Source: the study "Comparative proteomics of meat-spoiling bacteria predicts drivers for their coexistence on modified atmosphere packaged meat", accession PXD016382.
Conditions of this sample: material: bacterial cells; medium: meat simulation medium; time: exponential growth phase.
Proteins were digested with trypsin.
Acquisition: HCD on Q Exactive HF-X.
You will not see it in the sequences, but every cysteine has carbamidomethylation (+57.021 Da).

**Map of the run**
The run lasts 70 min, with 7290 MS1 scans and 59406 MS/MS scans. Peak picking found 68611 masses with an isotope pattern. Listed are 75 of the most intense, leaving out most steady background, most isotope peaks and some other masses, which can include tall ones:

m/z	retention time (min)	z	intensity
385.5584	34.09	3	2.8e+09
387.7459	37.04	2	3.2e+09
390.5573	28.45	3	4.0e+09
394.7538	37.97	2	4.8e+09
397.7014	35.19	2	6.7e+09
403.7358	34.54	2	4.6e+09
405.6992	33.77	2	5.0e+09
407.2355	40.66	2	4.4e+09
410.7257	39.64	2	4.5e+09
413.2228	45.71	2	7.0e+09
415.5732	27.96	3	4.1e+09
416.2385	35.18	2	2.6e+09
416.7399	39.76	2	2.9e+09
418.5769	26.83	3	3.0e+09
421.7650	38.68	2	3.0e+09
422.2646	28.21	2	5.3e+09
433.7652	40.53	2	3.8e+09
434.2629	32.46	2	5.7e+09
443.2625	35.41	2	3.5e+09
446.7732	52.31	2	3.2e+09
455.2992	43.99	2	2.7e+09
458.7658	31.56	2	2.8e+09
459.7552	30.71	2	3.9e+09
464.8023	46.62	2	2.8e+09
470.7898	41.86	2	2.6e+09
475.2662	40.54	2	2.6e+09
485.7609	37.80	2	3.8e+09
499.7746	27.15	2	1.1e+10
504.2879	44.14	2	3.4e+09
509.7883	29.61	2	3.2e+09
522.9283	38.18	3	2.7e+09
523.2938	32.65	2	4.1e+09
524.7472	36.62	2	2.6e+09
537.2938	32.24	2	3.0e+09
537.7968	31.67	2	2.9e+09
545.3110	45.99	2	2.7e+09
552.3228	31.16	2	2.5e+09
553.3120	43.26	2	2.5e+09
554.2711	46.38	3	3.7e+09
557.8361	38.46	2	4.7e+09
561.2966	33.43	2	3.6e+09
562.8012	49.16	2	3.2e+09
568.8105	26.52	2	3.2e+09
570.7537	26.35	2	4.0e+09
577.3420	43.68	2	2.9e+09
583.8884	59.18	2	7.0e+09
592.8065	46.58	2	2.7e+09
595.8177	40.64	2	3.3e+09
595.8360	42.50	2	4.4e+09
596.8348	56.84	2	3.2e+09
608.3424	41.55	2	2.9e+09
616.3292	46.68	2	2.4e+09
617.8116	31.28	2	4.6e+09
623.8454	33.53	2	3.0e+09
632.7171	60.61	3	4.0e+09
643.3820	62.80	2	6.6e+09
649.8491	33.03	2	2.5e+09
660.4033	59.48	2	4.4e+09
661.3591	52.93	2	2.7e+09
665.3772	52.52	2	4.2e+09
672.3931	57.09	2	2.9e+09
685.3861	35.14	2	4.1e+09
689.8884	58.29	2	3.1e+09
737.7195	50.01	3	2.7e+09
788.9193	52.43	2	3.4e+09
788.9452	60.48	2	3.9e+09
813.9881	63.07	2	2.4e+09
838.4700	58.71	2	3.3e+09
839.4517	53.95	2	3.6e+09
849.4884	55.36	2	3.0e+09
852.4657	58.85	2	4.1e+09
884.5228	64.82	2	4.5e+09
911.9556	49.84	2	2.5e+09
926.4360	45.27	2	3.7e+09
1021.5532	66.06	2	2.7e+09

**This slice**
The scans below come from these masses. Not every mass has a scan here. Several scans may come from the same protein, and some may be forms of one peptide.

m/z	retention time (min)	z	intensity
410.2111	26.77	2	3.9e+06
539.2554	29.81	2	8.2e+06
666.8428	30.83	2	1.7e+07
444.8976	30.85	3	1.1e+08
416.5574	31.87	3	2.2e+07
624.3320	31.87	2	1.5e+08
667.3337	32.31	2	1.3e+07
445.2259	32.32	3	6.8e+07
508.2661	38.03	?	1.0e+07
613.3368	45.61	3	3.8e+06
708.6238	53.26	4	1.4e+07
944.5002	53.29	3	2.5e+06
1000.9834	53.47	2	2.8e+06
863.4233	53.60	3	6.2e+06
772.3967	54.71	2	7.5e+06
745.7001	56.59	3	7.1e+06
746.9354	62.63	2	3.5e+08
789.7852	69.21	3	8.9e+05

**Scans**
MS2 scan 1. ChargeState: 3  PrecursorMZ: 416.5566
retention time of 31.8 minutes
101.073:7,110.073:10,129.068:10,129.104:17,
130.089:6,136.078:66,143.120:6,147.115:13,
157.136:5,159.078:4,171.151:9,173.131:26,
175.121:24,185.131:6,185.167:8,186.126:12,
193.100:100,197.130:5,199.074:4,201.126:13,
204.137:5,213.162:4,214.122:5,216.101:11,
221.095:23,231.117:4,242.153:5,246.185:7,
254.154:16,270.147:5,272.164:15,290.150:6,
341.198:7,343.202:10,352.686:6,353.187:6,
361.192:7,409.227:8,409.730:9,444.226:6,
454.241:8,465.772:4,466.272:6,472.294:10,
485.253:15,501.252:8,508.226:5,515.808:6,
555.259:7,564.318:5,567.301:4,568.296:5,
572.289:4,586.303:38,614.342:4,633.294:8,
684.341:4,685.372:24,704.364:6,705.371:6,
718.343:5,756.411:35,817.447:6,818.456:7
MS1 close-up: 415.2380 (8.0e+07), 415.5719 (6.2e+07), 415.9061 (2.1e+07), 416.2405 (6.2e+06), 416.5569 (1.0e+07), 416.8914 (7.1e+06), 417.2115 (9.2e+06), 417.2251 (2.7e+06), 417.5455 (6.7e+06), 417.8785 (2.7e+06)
Possible sequences:
#1 GYASIAVTGSHGK [99%]
Fragment ions:
110.073  immonium H
129.104  y1-H2O
130.089  y1-NH3
136.078  immonium Y
147.115  y1
157.136  int IA-CO
159.078  int AS
173.131  int SI-CO
185.131  int IA
186.126  y2-H2O
193.100  a2
201.126  int SI
204.137  y2
221.095  b2
254.154  int ASI-H2O
272.164  int ASI
341.198  y3
343.202  int ASIA
485.253  y5
568.296  y6-H2O
586.303  y6
685.372  y7
756.411  y8

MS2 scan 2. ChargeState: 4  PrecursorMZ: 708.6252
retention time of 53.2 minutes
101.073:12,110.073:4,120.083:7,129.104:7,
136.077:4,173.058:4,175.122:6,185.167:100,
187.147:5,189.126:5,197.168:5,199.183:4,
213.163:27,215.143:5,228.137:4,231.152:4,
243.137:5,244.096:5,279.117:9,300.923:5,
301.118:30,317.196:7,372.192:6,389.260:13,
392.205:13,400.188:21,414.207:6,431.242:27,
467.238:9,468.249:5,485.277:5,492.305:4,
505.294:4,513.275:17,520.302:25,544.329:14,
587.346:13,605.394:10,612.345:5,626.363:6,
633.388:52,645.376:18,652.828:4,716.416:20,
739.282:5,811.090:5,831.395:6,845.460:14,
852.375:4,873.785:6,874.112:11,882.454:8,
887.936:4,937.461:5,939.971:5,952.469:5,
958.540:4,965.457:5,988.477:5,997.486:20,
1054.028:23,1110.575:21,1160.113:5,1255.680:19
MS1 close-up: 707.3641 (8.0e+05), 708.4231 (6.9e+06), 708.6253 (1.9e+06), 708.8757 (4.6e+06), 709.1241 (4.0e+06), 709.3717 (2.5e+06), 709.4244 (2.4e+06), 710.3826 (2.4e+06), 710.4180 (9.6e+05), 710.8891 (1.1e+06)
Possible sequences:
#1 VIGDQVLIDDYAHHPAEIEATINAAR [99%]
Fragment ions:
101.073  immonium Q
110.073  immonium H
136.077  immonium Y
173.058  int GD
175.122  y1
185.167  a2
187.147  int TI-CO
213.163  b2
215.143  int TI
228.137  int QV
243.137  int EI
244.096  int DQ
301.118  int GDQ
317.196  y3
400.188  int GDQV
414.207  int IGDQ
431.242  y4
485.277  a5
513.275  b5
544.329  y5
612.345  b6
645.376  y6
716.416  y7
845.460  y8
873.785  y24^3
874.112  y24^3 iso1
882.454  y16^2
939.971  y17^2
958.540  y9
988.477  y18-H2O^2
997.486  y18^2
1054.028  y19^2
1110.575  y20^2
1160.113  y21^2
1255.680  y12

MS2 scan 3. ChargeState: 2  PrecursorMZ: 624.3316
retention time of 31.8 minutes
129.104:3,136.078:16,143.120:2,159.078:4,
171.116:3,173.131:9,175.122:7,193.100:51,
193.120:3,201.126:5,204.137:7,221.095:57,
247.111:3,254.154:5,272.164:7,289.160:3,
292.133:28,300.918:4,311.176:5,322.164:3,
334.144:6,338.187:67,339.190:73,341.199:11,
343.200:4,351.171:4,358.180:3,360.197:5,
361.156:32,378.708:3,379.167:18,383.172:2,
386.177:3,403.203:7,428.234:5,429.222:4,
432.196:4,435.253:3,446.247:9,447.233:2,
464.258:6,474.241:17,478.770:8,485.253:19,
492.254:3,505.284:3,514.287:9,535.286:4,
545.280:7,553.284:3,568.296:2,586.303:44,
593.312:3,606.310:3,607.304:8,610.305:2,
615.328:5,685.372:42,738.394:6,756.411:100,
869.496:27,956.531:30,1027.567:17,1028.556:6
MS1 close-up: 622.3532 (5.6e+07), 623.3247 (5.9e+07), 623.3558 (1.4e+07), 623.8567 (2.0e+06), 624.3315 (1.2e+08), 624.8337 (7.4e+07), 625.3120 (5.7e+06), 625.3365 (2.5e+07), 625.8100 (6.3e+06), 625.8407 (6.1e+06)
The same neutral mass as scan 1, at another charge and at about the same time. The peaks in common include that scan's b2, y2, y3, y5, y6, y7 and y8.
Possible sequences:
#1 GYASIAVTGSHGK [99%]
Fragment ions:
129.104  y1-H2O
136.078  immonium Y
143.120  int AV-CO
159.078  int AS
171.116  int AV
173.131  int SI-CO
193.100  a2
201.126  int SI
204.137  y2
221.095  b2
254.154  int ASI-H2O
272.164  int ASI
292.133  b3
341.199  y3
343.200  int ASIA
351.171  a4
361.156  b4-H2O
378.708  y8^2
379.167  b4
383.172  int TGSH
428.234  y4
435.253  y9^2
464.258  a5
474.241  b5-H2O
478.770  y10^2
485.253  y5
492.254  b5
505.284  y11-H2O^2
514.287  y11^2
545.280  b6-H2O
568.296  y6-H2O
586.303  y6
615.328  prec-H2O^2
685.372  y7
738.394  y8-H2O
756.411  y8
869.496  y9
956.531  y10
1027.567  y11

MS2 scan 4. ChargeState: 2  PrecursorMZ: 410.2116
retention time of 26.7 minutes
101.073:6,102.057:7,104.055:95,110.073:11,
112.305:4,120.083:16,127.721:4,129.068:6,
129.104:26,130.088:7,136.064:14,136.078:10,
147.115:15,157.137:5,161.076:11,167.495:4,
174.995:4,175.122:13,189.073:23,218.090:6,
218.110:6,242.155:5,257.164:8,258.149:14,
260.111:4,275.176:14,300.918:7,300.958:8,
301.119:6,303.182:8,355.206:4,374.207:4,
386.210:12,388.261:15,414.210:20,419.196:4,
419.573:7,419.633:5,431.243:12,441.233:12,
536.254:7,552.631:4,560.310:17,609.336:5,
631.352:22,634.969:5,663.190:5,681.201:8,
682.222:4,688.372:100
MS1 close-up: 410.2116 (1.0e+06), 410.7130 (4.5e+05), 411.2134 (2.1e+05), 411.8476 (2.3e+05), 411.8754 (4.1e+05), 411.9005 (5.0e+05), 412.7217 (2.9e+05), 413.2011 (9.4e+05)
Possible sequences:
#1 MGAGDIQK [99%]
Fragment ions:
101.073  immonium Q
104.055  immonium M
129.068  int GA
129.104  y1-H2O
130.088  y1-NH3
147.115  y1
161.076  a2
189.073  b2
242.155  int IQ
257.164  y2-H2O
258.149  y2-NH3
260.111  b3
275.176  y2
301.119  int GAGD
388.261  y3
560.310  y5
631.352  y6
688.372  y7

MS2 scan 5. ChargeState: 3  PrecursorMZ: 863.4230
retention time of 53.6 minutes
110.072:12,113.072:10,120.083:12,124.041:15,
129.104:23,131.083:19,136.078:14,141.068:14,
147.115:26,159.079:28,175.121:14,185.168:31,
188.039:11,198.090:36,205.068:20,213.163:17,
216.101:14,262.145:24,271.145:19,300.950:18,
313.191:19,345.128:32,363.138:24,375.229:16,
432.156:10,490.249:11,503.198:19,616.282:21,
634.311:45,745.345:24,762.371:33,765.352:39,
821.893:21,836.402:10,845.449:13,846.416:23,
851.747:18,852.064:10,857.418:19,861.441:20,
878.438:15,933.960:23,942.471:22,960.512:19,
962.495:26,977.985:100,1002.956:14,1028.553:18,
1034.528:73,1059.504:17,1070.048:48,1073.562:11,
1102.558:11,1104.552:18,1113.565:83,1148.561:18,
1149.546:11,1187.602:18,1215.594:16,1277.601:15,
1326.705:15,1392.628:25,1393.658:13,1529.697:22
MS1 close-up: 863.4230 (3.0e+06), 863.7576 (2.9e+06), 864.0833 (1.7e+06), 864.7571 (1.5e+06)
Possible sequences:
#1 GTGM(+15.99)SALAQILHDEGETVQGSDIDK [99%]
Fragment ions:
110.072  immonium H
129.104  y1-H2O
131.083  a2
141.068  b2-H2O
147.115  y1
159.079  b2
198.090  b3-H2O
205.068  int GM(+15.99)
216.101  b3
262.145  y2
313.191  int LAQ
345.128  b4-H2O
363.138  b4
375.229  y3
432.156  b5-H2O
503.198  b6-H2O
616.282  b7-H2O
634.311  y6
745.345  y7-NH3
762.371  y7
765.352  y14^2
821.893  y15^2
857.418  prec-H2O^3
861.441  y8
878.438  y16^2
933.960  y17-NH3^2
942.471  y17^2
962.495  y9
977.985  y18^2
1034.528  y19^2
1070.048  y20^2
1104.552  y21-H2O^2
1113.565  y21^2
1148.561  y11
1215.594  y23^2
1277.601  y12
1392.628  y13
1529.697  y14

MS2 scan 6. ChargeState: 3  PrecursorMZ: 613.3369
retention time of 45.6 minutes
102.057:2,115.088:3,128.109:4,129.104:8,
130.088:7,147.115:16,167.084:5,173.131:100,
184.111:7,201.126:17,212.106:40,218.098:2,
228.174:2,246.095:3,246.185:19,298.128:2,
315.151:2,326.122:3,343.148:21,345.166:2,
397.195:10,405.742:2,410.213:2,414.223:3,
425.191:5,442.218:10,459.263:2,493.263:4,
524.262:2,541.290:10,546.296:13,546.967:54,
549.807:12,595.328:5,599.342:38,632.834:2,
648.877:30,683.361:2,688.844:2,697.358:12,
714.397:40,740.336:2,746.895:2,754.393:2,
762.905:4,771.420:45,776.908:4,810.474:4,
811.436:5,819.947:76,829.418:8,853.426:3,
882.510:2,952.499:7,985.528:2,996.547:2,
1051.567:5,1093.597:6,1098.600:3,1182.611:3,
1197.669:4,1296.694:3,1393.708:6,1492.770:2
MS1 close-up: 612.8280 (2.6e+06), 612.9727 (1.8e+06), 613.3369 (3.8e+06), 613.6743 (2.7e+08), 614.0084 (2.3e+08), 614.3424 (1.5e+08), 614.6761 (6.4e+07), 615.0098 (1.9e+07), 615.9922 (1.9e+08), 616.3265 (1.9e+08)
Possible sequences: unidentified

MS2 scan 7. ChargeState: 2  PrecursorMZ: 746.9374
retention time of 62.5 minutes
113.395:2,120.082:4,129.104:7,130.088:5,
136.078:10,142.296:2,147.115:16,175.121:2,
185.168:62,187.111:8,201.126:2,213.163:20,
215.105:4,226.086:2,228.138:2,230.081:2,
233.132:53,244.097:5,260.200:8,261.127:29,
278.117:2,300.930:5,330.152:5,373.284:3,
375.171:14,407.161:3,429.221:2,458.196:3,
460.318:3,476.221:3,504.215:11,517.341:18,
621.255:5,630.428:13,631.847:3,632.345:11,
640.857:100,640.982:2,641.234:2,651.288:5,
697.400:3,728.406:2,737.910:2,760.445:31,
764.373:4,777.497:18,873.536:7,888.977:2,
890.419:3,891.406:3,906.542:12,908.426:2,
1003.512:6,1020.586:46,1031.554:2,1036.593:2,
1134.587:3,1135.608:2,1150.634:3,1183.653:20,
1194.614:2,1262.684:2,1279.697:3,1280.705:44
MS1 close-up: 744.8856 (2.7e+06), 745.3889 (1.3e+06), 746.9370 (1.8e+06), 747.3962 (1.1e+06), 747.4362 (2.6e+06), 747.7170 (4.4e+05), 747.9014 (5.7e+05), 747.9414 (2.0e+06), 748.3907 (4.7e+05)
Possible sequences:
#1 VIPYNEFLGSLIK [99%]
Fragment ions:
120.082  immonium F
129.104  y1-H2O
130.088  y1-NH3
136.078  immonium Y
147.115  y1
185.168  a2
201.126  int SL
213.163  b2
226.086  int NE-H2O
233.132  int PY-CO
244.097  int NE
260.200  y2
261.127  int PY
278.117  int YN
373.284  y3
375.171  int PYN
407.161  int YNE
460.318  y4
504.215  int PYNE
517.341  y5
630.428  y6
631.847  y11-H2O^2
632.345  y11-NH3^2
640.857  y11^2
651.288  int PYNEF
697.400  y12^2
764.373  int PYNEFL
777.497  y7
906.542  y8
1020.586  y9
1183.653  y10
1262.684  y11-H2O
1280.705  y11

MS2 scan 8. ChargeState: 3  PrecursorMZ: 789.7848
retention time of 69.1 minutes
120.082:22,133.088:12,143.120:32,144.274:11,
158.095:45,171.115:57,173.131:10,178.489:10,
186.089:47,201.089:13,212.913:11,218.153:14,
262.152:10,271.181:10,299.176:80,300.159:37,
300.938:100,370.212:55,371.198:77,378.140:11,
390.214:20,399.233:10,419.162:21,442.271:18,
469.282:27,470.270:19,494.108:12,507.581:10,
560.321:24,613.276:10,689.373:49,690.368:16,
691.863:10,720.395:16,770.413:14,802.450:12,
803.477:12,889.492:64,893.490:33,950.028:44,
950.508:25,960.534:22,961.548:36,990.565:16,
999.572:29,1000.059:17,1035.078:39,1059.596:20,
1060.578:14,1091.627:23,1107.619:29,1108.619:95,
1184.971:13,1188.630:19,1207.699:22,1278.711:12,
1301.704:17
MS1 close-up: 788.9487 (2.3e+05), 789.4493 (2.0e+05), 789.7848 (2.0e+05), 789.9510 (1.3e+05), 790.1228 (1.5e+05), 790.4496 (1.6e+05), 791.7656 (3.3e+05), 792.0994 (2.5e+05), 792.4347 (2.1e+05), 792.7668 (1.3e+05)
Possible sequences:
#1 NALAVIVFTHLEGLSIEAVQSR [99%]
Fragment ions:
120.082  immonium F
158.095  a2
186.089  b2
262.152  y2
271.181  a3
299.176  b3
300.159  int LEG
370.212  b4
390.214  y3
469.282  b5
560.321  y5
689.373  y6
770.413  y14^2
802.450  y7
889.492  y8
893.490  y16^2
950.028  y17^2
990.565  y18-H2O^2
999.572  y18^2
1035.078  y19^2
1059.596  y10
1091.627  y20^2
1188.630  y11
1301.704  y12

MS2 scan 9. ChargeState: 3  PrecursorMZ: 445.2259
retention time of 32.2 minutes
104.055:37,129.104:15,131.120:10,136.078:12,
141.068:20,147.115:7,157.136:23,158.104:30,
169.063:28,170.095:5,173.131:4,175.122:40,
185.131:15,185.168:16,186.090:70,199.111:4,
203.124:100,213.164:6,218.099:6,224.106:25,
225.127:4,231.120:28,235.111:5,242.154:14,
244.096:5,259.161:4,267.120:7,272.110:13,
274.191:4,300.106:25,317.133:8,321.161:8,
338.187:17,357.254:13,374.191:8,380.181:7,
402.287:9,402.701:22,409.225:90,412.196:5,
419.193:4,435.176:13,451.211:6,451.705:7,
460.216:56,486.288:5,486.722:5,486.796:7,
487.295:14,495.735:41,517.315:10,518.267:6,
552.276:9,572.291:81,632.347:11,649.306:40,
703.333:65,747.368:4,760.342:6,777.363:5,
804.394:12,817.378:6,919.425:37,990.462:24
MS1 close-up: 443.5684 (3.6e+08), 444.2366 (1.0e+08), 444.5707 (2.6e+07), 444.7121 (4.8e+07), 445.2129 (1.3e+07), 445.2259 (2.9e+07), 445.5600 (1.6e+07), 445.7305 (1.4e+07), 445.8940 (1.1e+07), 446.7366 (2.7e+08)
Possible sequences:
#1 MVIAN(+0.98)GDDDKVR [99%]
Fragment ions:
104.055  immonium M
175.122  y1
203.124  a2
231.120  b2
244.096  int AN(+0.98)G
259.161  y4^2
274.191  y2
374.191  y6^2
402.287  y3
402.701  y7^2
451.211  y8-H2O^2
451.705  y8-NH3^2
460.216  y8^2
495.735  y9^2
517.315  y4
552.276  y10^2
632.347  y5
747.368  y6
804.394  y7
919.425  y8
990.462  y9

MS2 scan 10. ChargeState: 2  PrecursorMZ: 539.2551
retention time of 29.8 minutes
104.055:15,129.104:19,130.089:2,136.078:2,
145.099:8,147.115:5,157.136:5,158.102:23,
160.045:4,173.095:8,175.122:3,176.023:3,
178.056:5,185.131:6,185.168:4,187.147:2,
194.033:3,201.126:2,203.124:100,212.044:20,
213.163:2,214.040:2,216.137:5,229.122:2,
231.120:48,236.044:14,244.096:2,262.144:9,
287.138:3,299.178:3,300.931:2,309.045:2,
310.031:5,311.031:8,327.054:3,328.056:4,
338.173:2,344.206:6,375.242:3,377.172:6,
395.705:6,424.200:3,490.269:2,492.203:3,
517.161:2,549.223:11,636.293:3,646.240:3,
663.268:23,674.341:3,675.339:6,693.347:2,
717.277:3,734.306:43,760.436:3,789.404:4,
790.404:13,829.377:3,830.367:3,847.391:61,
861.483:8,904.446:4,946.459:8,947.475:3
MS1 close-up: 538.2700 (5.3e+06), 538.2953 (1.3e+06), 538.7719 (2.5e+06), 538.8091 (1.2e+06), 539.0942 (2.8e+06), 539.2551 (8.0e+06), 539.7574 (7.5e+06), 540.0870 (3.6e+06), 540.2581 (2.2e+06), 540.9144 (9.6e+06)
Against scan 9, the neutral mass is about 256.16 Da lighter. Recurring here: that scan's b2. Shifted by that mass, divided by the ion's charge: that scan's y8 to 663.268 (y6 here), y9 to 734.306 (y7 here), y10^2 to 424.200 (y8^2 here).
Possible sequences:
#1 MVIANGDDDK [99%]
Fragment ions:
104.055  immonium M
129.104  y1-H2O
130.089  y1-NH3
147.115  y1
157.136  int IA-CO
185.131  int IA
185.168  int VI-CO
203.124  a2
213.163  int VI
231.120  b2
262.144  y2
299.178  int IAN
344.206  b3
377.172  y3
424.200  y8^2
492.203  y4
549.223  y5
646.240  y6-NH3
663.268  y6
717.277  y7-NH3
734.306  y7
829.377  y8-H2O
830.367  y8-NH3
847.391  y8
946.459  y9

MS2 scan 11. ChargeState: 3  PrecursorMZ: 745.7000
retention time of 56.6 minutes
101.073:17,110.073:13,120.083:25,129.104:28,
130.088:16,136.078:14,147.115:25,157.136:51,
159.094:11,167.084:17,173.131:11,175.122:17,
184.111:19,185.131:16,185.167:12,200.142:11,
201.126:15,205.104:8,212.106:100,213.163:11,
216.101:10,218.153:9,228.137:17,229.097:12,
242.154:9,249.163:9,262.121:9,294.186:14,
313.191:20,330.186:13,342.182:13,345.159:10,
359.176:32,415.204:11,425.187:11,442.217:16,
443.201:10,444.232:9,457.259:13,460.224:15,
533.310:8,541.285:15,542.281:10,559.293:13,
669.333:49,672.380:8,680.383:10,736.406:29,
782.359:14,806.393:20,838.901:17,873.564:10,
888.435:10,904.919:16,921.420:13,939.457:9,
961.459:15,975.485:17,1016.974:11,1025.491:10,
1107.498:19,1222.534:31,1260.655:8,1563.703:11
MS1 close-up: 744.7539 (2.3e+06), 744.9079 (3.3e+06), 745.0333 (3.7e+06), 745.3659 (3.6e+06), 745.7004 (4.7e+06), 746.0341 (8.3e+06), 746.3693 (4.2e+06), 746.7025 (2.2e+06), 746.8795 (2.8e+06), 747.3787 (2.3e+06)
Possible sequences:
#1 PNFTVINNIDWDHPDYFK [99%]
Fragment ions:
110.073  immonium H
120.083  immonium F
129.104  y1-H2O
130.088  y1-NH3
136.078  immonium Y
147.115  y1
159.094  immonium W
173.131  int TV-CO
184.111  a2
185.167  int VI-CO
200.142  int IN-CO
201.126  int TV
212.106  b2
213.163  int VI
228.137  int IN
229.097  int NN
262.121  int NF
294.186  y2
342.182  int INN
359.176  b3
415.204  int IDW
442.217  b4-H2O
443.201  b4-NH3
460.224  b4
541.285  b5-H2O
559.293  b5
669.333  y5
672.380  b6
782.359  y12^2
806.393  y6
838.901  y13^2
888.435  y14^2
921.420  y7
1107.498  y8
1222.534  y9
1563.703  y12

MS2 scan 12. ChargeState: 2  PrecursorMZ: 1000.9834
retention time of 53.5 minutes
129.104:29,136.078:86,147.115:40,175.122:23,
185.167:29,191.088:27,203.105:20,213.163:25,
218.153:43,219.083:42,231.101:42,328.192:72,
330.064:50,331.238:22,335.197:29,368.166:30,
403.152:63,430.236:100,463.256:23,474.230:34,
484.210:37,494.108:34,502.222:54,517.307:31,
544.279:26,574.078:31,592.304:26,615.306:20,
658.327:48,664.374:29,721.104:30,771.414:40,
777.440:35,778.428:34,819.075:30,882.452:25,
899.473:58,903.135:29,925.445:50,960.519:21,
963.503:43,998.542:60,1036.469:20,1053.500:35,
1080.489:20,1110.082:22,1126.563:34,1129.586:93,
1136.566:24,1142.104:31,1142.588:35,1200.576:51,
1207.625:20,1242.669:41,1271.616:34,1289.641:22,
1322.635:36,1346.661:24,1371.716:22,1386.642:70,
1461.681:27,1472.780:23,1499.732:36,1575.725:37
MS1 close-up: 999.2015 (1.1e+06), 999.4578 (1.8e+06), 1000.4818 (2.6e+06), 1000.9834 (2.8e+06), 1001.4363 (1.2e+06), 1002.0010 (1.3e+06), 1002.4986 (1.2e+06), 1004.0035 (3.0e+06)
Possible sequences:
#1 TEGDVIDAFQSM(+15.99)VEQTSK [90%]
Fragment ions:
129.104  y1-H2O
147.115  y1
203.105  a2
231.101  b2
335.197  y3
403.152  b4
463.256  y4
474.230  a5
484.210  b5-H2O
502.222  b5
592.304  y5
615.306  b6
925.445  y8
1036.469  y9-NH3
1053.500  y9
1200.576  y10
1271.616  y11
1322.635  y12-CH4SO
1386.642  y12
1499.732  y13
Apparently also in the isolation window: VIDVNNGYYGEGPFSTIR/2 at m/z 1001.00, with y1 175.122, b2 213.163, b3 328.192, y7 777.440, y9 963.503, y10 1126.563, y11 1289.641, y12 1346.661

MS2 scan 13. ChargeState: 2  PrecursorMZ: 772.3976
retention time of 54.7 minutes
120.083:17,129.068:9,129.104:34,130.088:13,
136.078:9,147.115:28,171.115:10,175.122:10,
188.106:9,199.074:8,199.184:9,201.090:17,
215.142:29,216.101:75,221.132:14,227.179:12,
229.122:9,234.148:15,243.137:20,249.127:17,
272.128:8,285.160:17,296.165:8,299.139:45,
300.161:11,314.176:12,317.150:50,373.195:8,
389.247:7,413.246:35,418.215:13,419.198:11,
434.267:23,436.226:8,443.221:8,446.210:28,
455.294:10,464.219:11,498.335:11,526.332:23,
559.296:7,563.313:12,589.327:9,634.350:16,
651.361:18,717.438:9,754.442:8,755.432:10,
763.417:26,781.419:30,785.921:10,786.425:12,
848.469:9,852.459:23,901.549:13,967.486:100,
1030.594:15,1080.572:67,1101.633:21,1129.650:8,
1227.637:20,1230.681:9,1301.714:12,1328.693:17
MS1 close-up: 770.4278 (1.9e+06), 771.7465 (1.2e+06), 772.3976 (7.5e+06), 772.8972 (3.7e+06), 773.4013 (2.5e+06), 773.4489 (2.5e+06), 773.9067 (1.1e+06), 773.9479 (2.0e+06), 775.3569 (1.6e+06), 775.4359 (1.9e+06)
Possible sequences:
#1 TNTFLN(+0.98)AFAESLSK [99%]
Fragment ions:
120.083  immonium F
129.104  y1-H2O
130.088  y1-NH3
147.115  y1
188.106  a2
199.074  b2-NH3
201.090  int AE
216.101  b2
221.132  int TF-CO
229.122  int LN(+0.98)
234.148  y2
249.127  int TF
299.139  b3-H2O
300.161  int LN(+0.98)A
317.150  b3
418.215  y8-NH3^2
419.198  int AFAE
434.267  y4
436.226  a4
446.210  b4-H2O
464.219  b4
559.296  b5-H2O
563.313  y5
634.350  y6
763.417  y7-H2O
781.419  y7
852.459  y8
967.486  y9
1080.572  y10
1227.637  y11
1328.693  y12

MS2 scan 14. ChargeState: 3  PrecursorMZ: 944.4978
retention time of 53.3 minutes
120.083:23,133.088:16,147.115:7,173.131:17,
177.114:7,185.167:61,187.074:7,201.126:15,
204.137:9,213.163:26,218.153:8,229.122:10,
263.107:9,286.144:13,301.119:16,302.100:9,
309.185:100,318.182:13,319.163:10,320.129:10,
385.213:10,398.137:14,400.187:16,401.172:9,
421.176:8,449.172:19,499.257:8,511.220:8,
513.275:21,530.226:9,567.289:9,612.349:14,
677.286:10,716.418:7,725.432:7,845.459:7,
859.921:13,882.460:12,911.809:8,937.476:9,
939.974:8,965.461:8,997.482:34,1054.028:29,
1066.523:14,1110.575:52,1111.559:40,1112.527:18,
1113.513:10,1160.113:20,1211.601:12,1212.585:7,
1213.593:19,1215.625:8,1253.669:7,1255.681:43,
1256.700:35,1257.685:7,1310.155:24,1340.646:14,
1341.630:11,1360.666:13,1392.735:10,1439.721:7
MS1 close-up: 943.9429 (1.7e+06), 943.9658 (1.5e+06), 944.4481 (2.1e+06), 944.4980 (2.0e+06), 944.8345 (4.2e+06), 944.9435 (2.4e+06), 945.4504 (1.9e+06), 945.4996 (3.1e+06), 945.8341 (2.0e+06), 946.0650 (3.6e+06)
Same neutral mass as scan 2, in a different charge state and at about the same time. Shared peaks include that scan's y8, y12, y16^2, y17^2, y18^2, y19^2, y20^2 and y21^2.
Possible sequences:
#1 VIGDQVLIDDYAHHPAEIEATINAAR [99%]
Fragment ions:
185.167  a2
213.163  b2
286.144  int IGD
301.119  int GDQ
385.213  b4
400.187  int GDQV
513.275  b5
612.349  b6
716.418  y7
725.432  b7
845.459  y8
882.460  y16^2
937.476  b17^2
939.974  y17^2
997.482  y18^2
1054.028  y19^2
1110.575  y20^2
1160.113  y21^2
1215.625  y22-NH3^2
1255.681  y12
1310.155  y24^2
1392.735  y13
1439.721  b13
Apparently also in the isolation window: FDGEVEVNDGFFNVNGK/2 at m/z 943.94, with y1 147.115, y2 204.137, b2 263.107, y3 318.182, b3 320.129, b4 449.172, b6 677.286

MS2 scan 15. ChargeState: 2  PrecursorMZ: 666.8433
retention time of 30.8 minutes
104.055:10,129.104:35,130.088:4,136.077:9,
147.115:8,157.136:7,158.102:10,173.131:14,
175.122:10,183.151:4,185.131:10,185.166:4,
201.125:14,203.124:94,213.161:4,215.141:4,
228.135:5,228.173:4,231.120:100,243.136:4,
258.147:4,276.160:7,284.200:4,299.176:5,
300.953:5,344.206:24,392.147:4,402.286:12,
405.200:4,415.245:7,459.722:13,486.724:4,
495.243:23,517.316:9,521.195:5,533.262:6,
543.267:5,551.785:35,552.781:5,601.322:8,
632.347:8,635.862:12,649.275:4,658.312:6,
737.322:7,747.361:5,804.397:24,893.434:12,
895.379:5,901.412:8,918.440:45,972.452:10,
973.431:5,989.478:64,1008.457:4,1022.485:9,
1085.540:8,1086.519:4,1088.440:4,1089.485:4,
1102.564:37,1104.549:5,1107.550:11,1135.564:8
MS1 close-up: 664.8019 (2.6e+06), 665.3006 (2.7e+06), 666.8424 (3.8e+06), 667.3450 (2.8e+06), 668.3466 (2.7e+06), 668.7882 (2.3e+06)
Relative to scan 9, the neutral mass is about 0.98 Da lighter. Recurring here: that scan's b2, y1, y3, y4, y5 and y7. Shifted by that mass, divided by the ion's charge: scan 9's y8 to 918.440, y8^2 to 459.722, y9 to 989.478, y9^2 to 495.243, y10^2 to 551.785.
Possible sequences:
#1 MVIANGDDDKVR [99%]
Fragment ions:
104.055  immonium M
157.136  int IA-CO
175.122  y1
185.131  int IA
185.166  int VI-CO
203.124  a2
213.161  int VI
228.173  int KV
231.120  b2
284.200  int VIA
299.176  int IAN
344.206  b3
402.286  y3
415.245  b4
459.722  y8^2
486.724  y9-NH3^2
495.243  y9^2
517.316  y4
543.267  y10-NH3^2
551.785  y10^2
601.322  y11^2
632.347  y5
804.397  y7
901.412  y8-NH3
918.440  y8
972.452  y9-NH3
989.478  y9
1085.540  y10-NH3
1102.564  y10

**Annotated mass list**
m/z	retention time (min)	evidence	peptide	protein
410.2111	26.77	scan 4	MGAGDIQK	murC
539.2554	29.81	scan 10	MVIANGDDDK	murC
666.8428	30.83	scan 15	MVIANGDDDKVR	murC
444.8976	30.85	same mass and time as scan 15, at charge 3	MVIANGDDDKVR	murC
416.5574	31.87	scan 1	GYASIAVTGSHGK	murC
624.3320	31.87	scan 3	GYASIAVTGSHGK	murC
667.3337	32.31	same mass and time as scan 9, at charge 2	MVIAN(+0.98)GDDDKVR	murC
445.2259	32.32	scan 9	MVIAN(+0.98)GDDDKVR	murC
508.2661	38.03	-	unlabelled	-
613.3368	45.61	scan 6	unlabelled	-
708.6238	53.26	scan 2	VIGDQVLIDDYAHHPAEIEATINAAR	murC
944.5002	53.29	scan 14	VIGDQVLIDDYAHHPAEIEATINAAR	murC
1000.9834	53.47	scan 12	TEGDVIDAFQSM(+15.99)VEQTSK	murC
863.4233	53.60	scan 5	GTGM(+15.99)SALAQILHDEGETVQGSDIDK	murC
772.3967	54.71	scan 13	TNTFLN(+0.98)AFAESLSK	murC
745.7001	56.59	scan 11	PNFTVINNIDWDHPDYFK	murC
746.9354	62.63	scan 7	VIPYNEFLGSLIK	murC
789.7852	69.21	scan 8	NALAVIVFTHLEGLSIEAVQSR	murC

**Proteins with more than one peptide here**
- Scans 1, 2, 3, 4, 5, 7, 8, 9, 10, 11, 12, 13, 14 and 15: 11 peptides of UDP-N-acetylmuramate--L-alanine ligase (murC, A0A1D2KZZ0). These scans cover residues 11-35, 87-112, 163-210, 267-288, 303-328, 348-361 and 415-422 of its 435 residues.